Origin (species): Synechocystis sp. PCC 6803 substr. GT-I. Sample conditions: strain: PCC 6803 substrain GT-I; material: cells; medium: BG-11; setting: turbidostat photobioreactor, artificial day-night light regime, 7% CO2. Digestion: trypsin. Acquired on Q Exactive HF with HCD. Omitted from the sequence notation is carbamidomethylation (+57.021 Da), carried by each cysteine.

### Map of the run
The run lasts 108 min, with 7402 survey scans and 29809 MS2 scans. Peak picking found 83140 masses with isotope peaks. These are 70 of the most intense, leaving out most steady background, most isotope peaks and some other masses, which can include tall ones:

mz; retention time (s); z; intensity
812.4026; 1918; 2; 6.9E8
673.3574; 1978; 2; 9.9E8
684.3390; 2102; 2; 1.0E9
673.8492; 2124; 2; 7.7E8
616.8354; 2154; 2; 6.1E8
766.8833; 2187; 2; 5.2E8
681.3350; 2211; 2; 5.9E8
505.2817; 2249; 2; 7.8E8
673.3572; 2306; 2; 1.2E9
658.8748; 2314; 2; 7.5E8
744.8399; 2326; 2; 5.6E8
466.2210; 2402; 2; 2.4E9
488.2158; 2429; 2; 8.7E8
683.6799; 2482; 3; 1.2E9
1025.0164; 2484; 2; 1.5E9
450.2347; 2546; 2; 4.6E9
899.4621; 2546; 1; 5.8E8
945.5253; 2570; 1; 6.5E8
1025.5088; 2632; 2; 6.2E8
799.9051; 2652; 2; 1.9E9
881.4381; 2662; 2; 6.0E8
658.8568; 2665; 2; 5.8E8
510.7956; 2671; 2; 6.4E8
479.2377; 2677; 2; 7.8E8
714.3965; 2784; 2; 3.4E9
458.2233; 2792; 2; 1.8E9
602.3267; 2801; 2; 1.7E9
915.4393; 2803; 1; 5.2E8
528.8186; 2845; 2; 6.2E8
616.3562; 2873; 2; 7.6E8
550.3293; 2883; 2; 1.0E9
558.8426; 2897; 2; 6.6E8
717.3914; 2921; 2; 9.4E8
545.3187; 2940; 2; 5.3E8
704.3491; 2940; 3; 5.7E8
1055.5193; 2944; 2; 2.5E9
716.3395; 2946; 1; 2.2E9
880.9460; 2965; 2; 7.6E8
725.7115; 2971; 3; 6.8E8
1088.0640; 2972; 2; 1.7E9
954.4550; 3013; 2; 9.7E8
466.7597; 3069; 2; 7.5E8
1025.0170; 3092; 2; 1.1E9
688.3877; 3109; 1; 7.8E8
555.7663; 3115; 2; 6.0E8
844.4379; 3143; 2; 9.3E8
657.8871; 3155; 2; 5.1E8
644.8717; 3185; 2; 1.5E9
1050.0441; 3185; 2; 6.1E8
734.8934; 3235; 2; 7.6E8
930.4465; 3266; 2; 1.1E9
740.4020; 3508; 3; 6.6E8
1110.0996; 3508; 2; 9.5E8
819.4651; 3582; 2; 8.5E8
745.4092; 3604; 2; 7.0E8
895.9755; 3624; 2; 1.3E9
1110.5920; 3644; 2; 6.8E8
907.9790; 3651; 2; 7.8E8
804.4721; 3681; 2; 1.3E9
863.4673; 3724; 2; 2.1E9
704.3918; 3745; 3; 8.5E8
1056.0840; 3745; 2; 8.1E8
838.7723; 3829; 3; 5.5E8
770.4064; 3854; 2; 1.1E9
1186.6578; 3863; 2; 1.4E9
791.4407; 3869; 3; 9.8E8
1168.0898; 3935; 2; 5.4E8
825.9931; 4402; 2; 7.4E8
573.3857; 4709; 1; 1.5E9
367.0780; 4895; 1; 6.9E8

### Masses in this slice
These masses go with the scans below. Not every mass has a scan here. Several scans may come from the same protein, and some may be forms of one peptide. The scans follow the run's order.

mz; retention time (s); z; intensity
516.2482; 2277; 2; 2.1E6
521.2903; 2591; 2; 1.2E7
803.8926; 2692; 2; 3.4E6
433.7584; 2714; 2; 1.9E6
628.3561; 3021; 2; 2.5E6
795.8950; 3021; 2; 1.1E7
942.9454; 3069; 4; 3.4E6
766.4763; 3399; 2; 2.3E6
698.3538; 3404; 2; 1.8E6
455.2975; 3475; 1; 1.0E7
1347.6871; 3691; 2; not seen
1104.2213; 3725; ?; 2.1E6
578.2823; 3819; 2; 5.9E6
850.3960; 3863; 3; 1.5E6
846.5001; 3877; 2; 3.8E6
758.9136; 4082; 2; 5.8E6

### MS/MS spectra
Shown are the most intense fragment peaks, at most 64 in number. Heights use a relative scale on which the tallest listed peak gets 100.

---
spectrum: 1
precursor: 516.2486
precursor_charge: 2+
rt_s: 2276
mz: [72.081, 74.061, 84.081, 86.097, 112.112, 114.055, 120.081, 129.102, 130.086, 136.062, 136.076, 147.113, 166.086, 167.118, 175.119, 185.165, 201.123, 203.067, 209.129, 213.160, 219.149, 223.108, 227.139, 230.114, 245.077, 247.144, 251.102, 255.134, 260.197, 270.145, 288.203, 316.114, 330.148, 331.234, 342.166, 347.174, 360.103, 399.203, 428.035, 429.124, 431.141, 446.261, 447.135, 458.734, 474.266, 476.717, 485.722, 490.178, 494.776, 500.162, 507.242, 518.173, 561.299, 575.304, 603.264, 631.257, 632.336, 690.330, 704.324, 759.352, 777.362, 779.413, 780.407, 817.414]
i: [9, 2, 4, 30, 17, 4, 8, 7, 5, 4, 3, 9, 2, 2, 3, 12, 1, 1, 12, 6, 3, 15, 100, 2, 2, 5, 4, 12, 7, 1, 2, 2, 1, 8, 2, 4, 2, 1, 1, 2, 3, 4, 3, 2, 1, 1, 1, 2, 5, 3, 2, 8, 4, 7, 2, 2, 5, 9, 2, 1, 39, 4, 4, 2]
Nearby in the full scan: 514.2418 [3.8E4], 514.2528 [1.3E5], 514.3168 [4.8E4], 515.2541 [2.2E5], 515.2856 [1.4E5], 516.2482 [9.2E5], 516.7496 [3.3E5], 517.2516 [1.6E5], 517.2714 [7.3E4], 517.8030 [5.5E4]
Ranking:
  [+26.0157]-DLSDEDALK (75%)
Source protein: Small ribosomal subunit protein uS13 (rpsM, P73299), if the peptide is right
Peak labels:
227.139  a2
777.362  y7
86.097  imm(L/I)
255.134  b2
147.113  y1
690.330  y6
331.234  y3
129.102  y1-18
575.304  y5
260.197  y2
130.086  y1-17
446.261  y4
114.055  a1
84.081  imm(K-17)
447.135  internal-SDED
431.141  internal-DEDA
342.166  b3
316.114  internal-EDA
245.077  internal-DE
360.103  internal-DED
507.242  precursor-18^2+
203.067  internal-SD
201.123  internal-LS
759.352  y7-18

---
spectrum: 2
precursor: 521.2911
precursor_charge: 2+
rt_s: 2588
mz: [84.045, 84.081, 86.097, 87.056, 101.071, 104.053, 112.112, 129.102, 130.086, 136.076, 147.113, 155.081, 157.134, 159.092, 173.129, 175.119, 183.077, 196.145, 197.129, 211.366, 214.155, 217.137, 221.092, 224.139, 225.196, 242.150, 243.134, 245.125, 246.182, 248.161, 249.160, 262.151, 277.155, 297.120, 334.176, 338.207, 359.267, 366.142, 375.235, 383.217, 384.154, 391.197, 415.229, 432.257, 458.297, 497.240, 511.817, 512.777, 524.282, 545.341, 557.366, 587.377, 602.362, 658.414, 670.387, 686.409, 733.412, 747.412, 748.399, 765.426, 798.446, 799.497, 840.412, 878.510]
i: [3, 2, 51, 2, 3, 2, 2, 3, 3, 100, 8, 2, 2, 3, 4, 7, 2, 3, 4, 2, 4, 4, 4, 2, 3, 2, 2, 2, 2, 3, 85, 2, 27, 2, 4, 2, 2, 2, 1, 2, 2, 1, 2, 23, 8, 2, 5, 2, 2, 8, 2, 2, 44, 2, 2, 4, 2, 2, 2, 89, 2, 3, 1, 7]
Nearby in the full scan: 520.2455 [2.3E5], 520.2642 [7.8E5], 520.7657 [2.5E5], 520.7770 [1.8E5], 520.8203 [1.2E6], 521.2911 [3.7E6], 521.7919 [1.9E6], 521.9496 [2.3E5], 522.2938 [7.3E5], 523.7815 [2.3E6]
Ranking:
  YLYGIGLSR (99%)
Source protein: Small ribosomal subunit protein uS13 (rpsM, P73299)
Peak labels:
136.076  imm(Y)
765.426  y7
249.160  a2
86.097  imm(L/I)
602.362  y6
277.155  b2
432.257  y4
545.341  y5
175.119  y1
878.510  y8
221.092  internal-YG
334.176  internal-LYG
748.399  y7-17
262.151  y2
497.240  b4
245.125  y2-17
512.777  precursor-17^2+
415.229  y4-17
747.412  y7-18
383.217  y7^2+
391.197  internal-YGIG
375.235  y3

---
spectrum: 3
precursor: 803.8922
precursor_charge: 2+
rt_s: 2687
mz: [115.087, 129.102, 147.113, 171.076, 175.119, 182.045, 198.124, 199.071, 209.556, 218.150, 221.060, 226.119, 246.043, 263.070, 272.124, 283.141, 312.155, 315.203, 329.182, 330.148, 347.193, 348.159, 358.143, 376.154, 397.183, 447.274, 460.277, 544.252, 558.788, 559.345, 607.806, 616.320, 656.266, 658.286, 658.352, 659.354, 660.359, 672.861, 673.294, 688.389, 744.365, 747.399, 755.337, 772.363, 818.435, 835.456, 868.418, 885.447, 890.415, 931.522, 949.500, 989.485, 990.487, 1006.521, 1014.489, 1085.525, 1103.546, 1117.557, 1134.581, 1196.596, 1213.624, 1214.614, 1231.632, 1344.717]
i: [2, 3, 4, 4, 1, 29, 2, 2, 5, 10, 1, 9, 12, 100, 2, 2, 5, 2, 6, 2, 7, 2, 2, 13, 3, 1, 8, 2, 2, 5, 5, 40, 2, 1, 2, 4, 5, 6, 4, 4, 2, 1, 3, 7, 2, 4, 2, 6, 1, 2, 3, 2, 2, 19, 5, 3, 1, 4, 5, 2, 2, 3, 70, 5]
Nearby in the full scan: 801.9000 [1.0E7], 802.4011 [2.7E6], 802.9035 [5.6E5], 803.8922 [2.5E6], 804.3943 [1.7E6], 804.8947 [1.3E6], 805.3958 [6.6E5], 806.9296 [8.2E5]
Ranking:
  DM[+15.9949]LPQGNFEVIEAK (99%)
Source protein: CheY subfamily (slr2024, P73243)
Peak labels:
263.070  b2
1231.632  y11
616.320  y11^2+
1006.521  y9
376.154  b3
218.150  y2
226.119  internal-PQ
460.277  y4
347.193  y3
672.861  y12^2+
329.182  y3-18
1134.581  y10
607.806  y11-17^2+
1344.717  y12
559.345  y5
312.155  b3-64
1117.557  y10-17
835.456  y7
147.113  y1
688.389  y6
673.294  internal-PQGNFE
397.183  internal-PQGN
1214.614  y11-17
129.102  y1-18
949.500  y8
1196.596  b11-64
818.435  y7-17
348.159  a3
358.143  b3-18
558.788  y10-18^2+
1213.624  y11-18
990.487  y9-17 M+1
198.124  internal-PQ-28
989.485  y9-17
544.252  internal-PQGNF
283.141  internal-PQG
199.071  b2-64
658.286  b6

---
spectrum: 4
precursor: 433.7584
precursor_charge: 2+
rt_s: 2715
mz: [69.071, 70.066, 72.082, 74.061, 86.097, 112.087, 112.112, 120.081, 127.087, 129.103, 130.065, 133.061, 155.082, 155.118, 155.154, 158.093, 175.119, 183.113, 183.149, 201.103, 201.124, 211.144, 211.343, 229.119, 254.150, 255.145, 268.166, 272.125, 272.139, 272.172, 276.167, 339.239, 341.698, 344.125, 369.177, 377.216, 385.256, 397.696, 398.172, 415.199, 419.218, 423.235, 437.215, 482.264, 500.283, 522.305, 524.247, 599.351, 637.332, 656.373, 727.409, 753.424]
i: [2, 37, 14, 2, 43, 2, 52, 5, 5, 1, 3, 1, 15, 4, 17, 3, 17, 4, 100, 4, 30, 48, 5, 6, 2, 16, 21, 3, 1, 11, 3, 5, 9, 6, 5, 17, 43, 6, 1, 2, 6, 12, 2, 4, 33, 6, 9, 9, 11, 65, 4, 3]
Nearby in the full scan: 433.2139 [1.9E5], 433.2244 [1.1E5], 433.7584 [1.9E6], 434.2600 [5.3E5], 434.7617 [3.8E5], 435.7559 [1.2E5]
Ranking:
  [+26.0157]-IAGVDLPR (85%)
Source protein: Small ribosomal subunit protein uS13 (rpsM, P73299)
Peak labels:
183.149  a2
656.373  y6
112.112  a1
211.144  b2
86.097  imm(L/I)
385.256  y3
70.066  imm(P)
500.283  y4
201.124  internal-DL-28
268.166  b3
175.119  y1
255.145  y2-17
72.082  imm(V)
272.172  y2
599.351  y5
229.119  internal-DL
727.409  y7
482.264  b5
272.125  internal-GVD
158.093  y1-17
112.087  imm(R-17)

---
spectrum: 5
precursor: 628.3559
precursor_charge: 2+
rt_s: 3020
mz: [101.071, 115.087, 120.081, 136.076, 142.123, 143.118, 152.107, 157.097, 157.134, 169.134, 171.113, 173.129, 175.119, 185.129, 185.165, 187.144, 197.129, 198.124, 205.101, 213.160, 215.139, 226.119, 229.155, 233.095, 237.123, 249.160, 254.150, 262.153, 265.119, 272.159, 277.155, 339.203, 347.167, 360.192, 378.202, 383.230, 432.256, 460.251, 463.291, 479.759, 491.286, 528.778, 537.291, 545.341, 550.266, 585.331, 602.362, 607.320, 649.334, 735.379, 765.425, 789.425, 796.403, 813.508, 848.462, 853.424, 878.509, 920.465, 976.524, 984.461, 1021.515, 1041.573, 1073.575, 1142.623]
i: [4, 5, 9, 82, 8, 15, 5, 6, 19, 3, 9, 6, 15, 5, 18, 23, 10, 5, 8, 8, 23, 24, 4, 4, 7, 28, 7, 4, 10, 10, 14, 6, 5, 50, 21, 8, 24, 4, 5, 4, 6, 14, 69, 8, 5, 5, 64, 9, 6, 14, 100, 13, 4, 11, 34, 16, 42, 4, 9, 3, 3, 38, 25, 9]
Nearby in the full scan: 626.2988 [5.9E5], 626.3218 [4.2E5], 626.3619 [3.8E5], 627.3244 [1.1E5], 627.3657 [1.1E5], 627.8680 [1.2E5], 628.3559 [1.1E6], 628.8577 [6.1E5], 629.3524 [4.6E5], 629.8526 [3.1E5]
Relative to scan 2, the neutral mass is about 214.13 Da heavier. Recurring here: scan 2's y1, y2, y4, y5, y6, y7 and y8. Moved by the same mass: scan 2's b2 to 491.286 (b4 here).
Ranking:
  LTYLYGIGLSR (99%)
Source protein: Small ribosomal subunit protein uS13 (rpsM, P73299)
Peak labels:
765.425  y7
136.076  imm(Y)
602.362  y6
360.192  b3-18
878.509  y8
1041.573  y9
249.160  internal-YL-28
432.256  y4
187.144  a2
215.139  b2
378.202  b3
175.119  y1
143.118  internal-GI-28
277.155  internal-YL
197.129  b2-18
265.119  internal-TY
1142.623  y10
171.113  internal-GI
545.341  y5
237.123  internal-TY-28
491.286  b4
585.331  y6-17
463.291  a4
262.153  y2

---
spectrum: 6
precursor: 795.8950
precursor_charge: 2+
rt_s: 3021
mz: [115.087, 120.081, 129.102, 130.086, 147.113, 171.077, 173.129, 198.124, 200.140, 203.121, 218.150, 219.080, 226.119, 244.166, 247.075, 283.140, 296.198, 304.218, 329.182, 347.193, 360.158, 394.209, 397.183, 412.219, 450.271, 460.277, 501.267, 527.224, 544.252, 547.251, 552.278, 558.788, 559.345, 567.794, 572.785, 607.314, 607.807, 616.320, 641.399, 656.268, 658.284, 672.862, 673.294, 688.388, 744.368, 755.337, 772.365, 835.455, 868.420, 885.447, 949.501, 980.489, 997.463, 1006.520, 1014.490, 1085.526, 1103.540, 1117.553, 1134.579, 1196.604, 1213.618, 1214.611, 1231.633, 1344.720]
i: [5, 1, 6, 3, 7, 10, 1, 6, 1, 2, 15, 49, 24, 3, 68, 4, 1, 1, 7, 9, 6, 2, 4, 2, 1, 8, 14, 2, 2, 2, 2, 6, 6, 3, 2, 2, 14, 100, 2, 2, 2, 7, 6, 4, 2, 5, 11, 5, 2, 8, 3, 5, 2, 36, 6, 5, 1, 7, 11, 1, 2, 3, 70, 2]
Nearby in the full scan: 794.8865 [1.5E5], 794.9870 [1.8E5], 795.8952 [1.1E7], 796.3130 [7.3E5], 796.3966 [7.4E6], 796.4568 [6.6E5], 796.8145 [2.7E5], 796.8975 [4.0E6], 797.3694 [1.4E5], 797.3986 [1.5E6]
Compared with scan 3, this peptide measures about 15.99 Da lighter. Recurring here: that scan's y7, y8, y9, y10, y11, y11^2+, y12 and y12^2+. Shifted by that mass: that scan's b2 to 247.075, b3 to 360.158.
Ranking:
  DMLPQGNFEVIEAK (99%)
Source protein: CheY subfamily (slr2024, P73243)
Peak labels:
616.320  y11^2+
1231.633  y11
247.075  b2
219.080  a2
1006.520  y9
226.119  internal-PQ
218.150  y2
607.807  y11-17^2+
1134.579  y10
347.193  y3
460.277  y4
672.862  y12^2+
147.113  y1
329.182  y3-18
1117.553  y10-17
360.158  b3
198.124  internal-PQ-28
559.345  y5
129.102  y1-18
558.788  y10-18^2+
673.294  internal-PQGNFE
835.455  y7
397.183  internal-PQGN
688.388  y6
283.140  internal-PQG
949.501  y8
1214.611  y11-17
567.794  y10^2+
130.086  y1-17
607.314  y11-18^2+
544.252  internal-PQGNF
1344.720  y12
1213.618  y11-18
120.081  imm(F)
200.140  y2-18

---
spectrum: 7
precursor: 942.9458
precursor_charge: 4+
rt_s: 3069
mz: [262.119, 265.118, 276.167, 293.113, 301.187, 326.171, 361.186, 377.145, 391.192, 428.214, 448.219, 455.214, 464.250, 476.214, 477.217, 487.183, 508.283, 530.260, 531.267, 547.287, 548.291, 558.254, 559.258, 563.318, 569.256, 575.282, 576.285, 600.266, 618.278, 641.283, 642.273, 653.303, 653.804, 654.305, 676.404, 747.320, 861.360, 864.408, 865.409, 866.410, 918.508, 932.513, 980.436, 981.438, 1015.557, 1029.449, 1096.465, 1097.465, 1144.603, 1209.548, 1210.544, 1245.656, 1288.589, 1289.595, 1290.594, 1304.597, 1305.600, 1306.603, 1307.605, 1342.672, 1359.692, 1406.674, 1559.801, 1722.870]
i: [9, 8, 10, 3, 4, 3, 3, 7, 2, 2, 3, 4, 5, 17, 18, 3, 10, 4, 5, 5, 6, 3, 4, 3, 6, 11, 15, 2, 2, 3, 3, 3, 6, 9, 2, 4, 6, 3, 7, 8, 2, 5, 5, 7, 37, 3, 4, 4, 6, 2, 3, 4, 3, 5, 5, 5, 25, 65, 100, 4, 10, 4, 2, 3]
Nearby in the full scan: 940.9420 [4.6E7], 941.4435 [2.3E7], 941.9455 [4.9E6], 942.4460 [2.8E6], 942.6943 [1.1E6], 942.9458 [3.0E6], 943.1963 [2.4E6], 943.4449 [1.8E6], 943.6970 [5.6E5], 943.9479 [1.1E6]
Ranking: no reliable match

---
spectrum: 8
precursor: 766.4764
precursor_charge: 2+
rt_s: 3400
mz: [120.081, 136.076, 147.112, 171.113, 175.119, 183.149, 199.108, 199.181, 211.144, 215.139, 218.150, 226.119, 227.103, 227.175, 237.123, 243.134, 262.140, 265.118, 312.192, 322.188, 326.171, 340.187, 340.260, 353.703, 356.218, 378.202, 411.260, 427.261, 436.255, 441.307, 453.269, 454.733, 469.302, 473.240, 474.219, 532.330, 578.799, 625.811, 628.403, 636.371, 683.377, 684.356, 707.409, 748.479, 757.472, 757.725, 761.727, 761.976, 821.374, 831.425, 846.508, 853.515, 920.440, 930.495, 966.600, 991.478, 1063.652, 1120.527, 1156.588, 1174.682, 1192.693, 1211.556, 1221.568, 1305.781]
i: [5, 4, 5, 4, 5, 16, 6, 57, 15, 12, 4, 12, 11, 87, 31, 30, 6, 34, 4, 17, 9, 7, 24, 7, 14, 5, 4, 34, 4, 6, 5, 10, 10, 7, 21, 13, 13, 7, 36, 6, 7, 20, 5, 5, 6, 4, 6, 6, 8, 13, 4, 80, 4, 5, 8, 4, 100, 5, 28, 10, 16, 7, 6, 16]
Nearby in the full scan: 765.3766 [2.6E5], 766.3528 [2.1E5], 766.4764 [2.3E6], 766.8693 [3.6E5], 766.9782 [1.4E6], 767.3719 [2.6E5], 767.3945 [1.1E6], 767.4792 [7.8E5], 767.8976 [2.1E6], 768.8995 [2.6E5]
Ranking:
  LIIEPLPQPSLLAK (99%)
Source protein: Ssl1300 protein (ssl1300, P72576)
Peak labels:
1063.652  y10
227.175  b2
853.515  y8
199.181  a2
628.403  y6
427.261  y8^2+
243.134  internal-IE
340.260  b3
1305.781  y12
183.149  internal-PL-28
1192.693  y11
211.144  internal-PL
356.218  internal-IIE
532.330  y10^2+
215.139  internal-IE-28
226.119  internal-PQ
227.103  internal-EP
469.302  b4
1174.682  y11-18
966.600  y9
340.187  internal-IEP
636.371  internal-PQPSLL
199.108  internal-EP-28
757.472  precursor-18^2+
441.307  a4
453.269  internal-IIEP
147.112  y1
436.255  internal-PLPQ
411.260  internal-PSLL
218.150  y2
Probable second peptide in the scan: TYLPEVFPIPDDK (2+), giving y2 262.140, b2 265.118, b3 378.202, y4 474.219, y6 684.356, y7 831.425, y8 930.495, y10 1156.588

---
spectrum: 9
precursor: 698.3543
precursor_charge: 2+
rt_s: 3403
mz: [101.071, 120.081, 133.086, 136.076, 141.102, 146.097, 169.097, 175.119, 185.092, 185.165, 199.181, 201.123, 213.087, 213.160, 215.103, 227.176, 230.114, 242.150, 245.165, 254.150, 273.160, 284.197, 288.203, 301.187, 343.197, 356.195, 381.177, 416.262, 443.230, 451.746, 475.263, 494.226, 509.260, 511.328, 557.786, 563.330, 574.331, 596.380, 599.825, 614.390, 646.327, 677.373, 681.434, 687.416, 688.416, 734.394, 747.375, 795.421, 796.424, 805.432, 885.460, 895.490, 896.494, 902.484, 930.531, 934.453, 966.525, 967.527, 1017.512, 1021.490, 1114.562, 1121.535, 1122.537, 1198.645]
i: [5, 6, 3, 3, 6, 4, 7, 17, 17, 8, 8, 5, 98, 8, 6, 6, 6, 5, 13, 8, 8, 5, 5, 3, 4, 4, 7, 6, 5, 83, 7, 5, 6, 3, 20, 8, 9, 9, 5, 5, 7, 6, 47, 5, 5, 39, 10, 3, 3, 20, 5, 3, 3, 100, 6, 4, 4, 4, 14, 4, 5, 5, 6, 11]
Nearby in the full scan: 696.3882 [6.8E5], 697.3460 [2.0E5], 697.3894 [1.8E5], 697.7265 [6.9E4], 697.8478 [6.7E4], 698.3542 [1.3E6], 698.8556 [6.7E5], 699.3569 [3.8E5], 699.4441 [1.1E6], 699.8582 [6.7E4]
Ranking:
  [-17.0265]-QGIPDPAGNFQLR (99%)
Source protein: Probable transcriptional regulatory protein slr0989 (slr0989, P74514)
Peak labels:
902.484  y8
213.087  internal-PD
451.746  y8^2+
734.394  y6
557.786  y10^2+
805.432  y7
175.119  y1
185.092  internal-PD-28
1017.512  y9
563.330  y4
254.150  a3
169.097  internal-PA
381.177  internal-PDPA
120.081  imm(F)
141.102  internal-PA-28
677.373  y5
509.260  y9^2+
416.262  y3
288.203  y2
443.230  y8-17^2+
494.226  b5
1114.562  y10
101.071  imm(Q)
242.150  internal-QL
885.460  y8-17

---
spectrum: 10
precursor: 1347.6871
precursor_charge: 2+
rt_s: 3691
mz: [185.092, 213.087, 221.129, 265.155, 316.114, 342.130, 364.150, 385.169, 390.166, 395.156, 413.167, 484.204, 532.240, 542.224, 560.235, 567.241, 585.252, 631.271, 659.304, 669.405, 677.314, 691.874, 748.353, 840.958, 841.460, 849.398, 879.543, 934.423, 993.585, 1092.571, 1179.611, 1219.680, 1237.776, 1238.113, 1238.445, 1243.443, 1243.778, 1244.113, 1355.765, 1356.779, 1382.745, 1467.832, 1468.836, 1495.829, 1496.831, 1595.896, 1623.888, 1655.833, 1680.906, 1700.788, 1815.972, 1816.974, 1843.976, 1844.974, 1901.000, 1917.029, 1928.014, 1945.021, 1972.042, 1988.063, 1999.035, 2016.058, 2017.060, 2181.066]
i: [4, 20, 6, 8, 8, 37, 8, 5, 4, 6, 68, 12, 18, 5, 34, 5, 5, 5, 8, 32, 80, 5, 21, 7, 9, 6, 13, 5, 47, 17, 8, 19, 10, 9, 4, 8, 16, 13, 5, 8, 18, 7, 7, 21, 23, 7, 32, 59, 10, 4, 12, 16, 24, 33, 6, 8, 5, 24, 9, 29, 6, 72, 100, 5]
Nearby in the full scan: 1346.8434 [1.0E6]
Ranking:
  ATNLLRPLNPEYLQGYTAPDEAFV with an M+2 precursor (99%)
Source protein: Slr0613 protein (slr0613, P72582)
Peak labels:
2017.060  b18 M+1
677.314  y6
2016.058  b18
413.167  internal-APDE
993.585  b9
342.130  internal-PDE
560.235  internal-PDEAF
1844.974  b16 M+1
669.405  b6
1623.888  b14
1988.063  a18
1843.976  b16
1945.021  b17
1496.831  b13 M+1
748.353  y7
1495.829  b13
1219.680  b11
1382.745  b12
1816.974  a16 M+1
879.543  b8
1815.972  a16
1680.906  b15
841.460  b15^2+ M+1
316.114  internal-DEA
659.304  y6-18
1917.029  a17
265.155  y2
840.958  b15^2+
1468.836  a13 M+1
1595.896  a14
1467.832  a13
1999.035  b18-17
849.398  y8
691.874  b12^2+
385.169  internal-TAPD
390.166  internal-PEY

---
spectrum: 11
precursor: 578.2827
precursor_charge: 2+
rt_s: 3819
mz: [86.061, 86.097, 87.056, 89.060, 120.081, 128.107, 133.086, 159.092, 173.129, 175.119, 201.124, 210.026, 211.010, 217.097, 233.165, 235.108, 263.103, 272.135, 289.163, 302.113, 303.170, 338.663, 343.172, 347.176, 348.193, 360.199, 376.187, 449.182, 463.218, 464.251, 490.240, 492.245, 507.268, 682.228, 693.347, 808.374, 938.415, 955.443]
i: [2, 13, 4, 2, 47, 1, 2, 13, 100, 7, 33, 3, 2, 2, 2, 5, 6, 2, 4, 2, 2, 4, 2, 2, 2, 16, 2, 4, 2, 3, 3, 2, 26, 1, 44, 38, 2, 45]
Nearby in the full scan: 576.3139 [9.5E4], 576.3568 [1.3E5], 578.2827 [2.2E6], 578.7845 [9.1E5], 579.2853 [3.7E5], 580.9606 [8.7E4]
Ranking:
  SLFDWFANR (99%)
Source protein: Acetyl-coenzyme A carboxylase carboxyl transferase subunit beta (accD, Q57417)
Peak labels:
173.129  a2
120.081  imm(F)
955.443  y7
693.347  y5
808.374  y6
201.124  b2
507.268  y4
360.199  y3
159.092  imm(W)
86.097  imm(L/I)
175.119  y1
263.103  internal-FD
235.108  internal-FD-28
338.663  y5-17^2+
87.056  imm(N)
289.163  y2
449.182  internal-FDW
490.240  y4-17
272.135  y2-17
463.218  b4
348.193  b3
938.415  y7-17
343.172  y3-17
347.176  y5^2+
376.187  internal-LFD
302.113  internal-DW

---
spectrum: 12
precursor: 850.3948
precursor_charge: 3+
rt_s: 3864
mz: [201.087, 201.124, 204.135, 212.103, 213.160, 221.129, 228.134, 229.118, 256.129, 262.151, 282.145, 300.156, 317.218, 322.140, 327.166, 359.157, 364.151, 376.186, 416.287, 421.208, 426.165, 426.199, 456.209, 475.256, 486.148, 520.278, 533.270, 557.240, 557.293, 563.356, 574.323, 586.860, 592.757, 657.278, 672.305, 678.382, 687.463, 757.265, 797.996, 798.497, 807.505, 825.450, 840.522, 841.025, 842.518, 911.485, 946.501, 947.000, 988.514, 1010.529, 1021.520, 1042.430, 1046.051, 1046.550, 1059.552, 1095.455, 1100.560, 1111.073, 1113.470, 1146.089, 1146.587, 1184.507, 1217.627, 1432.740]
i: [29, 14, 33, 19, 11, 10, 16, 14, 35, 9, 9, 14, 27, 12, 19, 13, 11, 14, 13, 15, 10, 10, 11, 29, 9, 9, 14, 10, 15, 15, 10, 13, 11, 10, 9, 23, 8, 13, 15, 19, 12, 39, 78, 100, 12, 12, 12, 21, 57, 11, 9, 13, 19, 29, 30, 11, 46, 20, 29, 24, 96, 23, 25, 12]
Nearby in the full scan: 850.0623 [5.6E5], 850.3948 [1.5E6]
Ranking: not identified

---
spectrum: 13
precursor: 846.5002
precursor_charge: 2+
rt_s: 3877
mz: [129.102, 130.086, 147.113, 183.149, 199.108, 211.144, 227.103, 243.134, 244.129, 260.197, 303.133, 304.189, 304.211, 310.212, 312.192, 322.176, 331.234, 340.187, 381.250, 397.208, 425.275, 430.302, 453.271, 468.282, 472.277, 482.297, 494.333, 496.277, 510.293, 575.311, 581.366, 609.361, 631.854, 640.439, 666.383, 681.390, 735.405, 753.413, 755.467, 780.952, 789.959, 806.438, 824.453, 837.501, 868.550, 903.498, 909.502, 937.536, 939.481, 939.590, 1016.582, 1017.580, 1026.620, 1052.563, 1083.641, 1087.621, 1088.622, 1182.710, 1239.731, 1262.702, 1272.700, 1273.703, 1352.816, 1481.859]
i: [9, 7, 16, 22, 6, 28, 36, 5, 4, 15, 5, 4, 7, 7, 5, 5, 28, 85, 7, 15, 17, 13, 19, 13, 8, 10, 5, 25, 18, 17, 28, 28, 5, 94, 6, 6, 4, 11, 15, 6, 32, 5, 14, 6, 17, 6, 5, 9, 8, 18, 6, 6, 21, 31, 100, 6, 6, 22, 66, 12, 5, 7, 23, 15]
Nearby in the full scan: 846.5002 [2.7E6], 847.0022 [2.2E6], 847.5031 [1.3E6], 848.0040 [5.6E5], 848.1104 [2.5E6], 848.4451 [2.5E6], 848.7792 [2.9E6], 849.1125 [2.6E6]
Ranking:
  LPELGVGSALDPLVALK (99%)
Source protein: Nuclease SbcCD subunit D (sbcD, Q55661)
Peak labels:
1083.641  y11
640.439  y6
340.187  b3
1239.731  y13
227.103  internal-PE
789.959  y16^2+
1052.563  b11
581.366  a6
609.361  b6
331.234  y3
211.144  b2
496.277  internal-PELGV
1352.816  y14
1182.710  y12
183.149  a2
1026.620  y10
453.271  b4
939.590  y9
510.293  b5
868.550  y8
425.275  a4
147.113  y1
397.208  internal-PELG
260.197  y2
755.467  y7
1481.859  y15
824.453  b9
430.302  y4
1262.702  b13
753.413  b8
482.297  a5
129.102  y1-18
937.536  b10
310.212  internal-PLV
381.250  internal-PLVA
130.086  y1-17
837.501  precursor-18^2+
199.108  internal-PE-28
780.952  y16-18^2+
666.383  b7
243.134  internal-EL
494.333  internal-PLVAL
312.192  a3
806.438  b9-18
322.176  b3-18
735.405  b8-18
244.129  internal-VGS
Probable second peptide in the scan: ATGSTGQALLELLEMR (2+), giving y7 903.498, y8 1016.582, y9 1087.621, y11 1272.700

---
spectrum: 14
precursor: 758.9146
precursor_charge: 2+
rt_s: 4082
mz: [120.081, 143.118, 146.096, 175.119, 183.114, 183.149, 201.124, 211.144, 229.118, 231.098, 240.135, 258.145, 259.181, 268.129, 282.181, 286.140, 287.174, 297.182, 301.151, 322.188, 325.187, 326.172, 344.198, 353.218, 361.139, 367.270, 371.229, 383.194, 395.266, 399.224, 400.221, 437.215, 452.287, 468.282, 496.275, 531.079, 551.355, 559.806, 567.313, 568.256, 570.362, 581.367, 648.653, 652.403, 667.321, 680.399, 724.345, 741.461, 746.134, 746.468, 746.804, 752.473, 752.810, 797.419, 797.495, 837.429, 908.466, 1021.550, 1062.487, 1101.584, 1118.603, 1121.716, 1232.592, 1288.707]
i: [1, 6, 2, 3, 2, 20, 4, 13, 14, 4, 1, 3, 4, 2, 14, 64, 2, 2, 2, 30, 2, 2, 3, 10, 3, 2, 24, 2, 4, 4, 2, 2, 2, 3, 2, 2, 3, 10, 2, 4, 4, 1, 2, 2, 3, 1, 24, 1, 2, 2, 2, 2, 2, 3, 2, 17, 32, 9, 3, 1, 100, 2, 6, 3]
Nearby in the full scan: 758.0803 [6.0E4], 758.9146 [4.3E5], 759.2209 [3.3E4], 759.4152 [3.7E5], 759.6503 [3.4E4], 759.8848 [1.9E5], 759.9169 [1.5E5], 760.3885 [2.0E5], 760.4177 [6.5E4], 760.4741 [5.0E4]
Ranking:
  LDGLPIALGVMDFR (99%)
Source protein: Acetyl-coenzyme A carboxylase carboxyl transferase subunit beta (accD, Q57417)
Peak labels:
1118.603  y10
286.140  b3
908.466  y8
322.188  y2
724.345  y6
371.229  a4
183.149  internal-LP-28
837.429  y7
229.118  b2
282.181  internal-PIA
211.144  internal-LP
559.806  y10^2+
1021.550  y9
395.266  internal-LPIA
568.256  y4
399.224  b4
201.124  a2
258.145  a3
175.119  y1
1288.707  y12
667.321  y5
551.355  internal-PIALGV
468.282  a5
268.129  b3-18
437.215  y3
496.275  b5
652.403  a7
383.194  internal-DGLP
452.287  internal-PIALG
120.081  imm(F)
680.399  b7
1101.584  y10-17

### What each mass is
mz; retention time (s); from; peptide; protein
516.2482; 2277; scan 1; [+26.0157]-DLSDEDALK (uncertain); rpsM, if the peptide is right
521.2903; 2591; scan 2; YLYGIGLSR; rpsM
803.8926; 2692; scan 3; DM[+15.9949]LPQGNFEVIEAK; CheY subfamily (P73243)
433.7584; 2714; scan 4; [+26.0157]-IAGVDLPR; rpsM
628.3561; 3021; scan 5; LTYLYGIGLSR; rpsM
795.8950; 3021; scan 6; DMLPQGNFEVIEAK; CheY subfamily (P73243)
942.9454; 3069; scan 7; no label; -
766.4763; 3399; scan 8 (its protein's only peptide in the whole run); LIIEPLPQPSLLAK; Ssl1300 protein (P72576) (rests on one peptide)
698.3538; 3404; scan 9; [-17.0265]-QGIPDPAGNFQLR; slr0989
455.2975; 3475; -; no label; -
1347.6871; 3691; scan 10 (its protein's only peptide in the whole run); ATNLLRPLNPEYLQGYTAPDEAFV with an M+2 precursor; Slr0613 protein (P72582) (rests on one peptide)
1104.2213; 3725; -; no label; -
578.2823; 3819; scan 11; SLFDWFANR; accD
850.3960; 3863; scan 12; no label; -
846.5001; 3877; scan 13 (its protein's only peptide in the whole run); LPELGVGSALDPLVALK; sbcD (rests on one peptide)
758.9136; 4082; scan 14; LDGLPIALGVMDFR; accD

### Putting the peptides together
- Scans 2, 4 and 5: 3 peptides of Small ribosomal subunit protein uS13 (rpsM, P73299). These scans cover residues 4-11 and 19-29 of its 127 residues. Scan 1 may belong here too.
- Scans 11 and 14: 2 peptides of Acetyl-coenzyme A carboxylase carboxyl transferase subunit beta (accD, Q57417). These scans cover residues 2-10 and 124-137 of its 326 residues.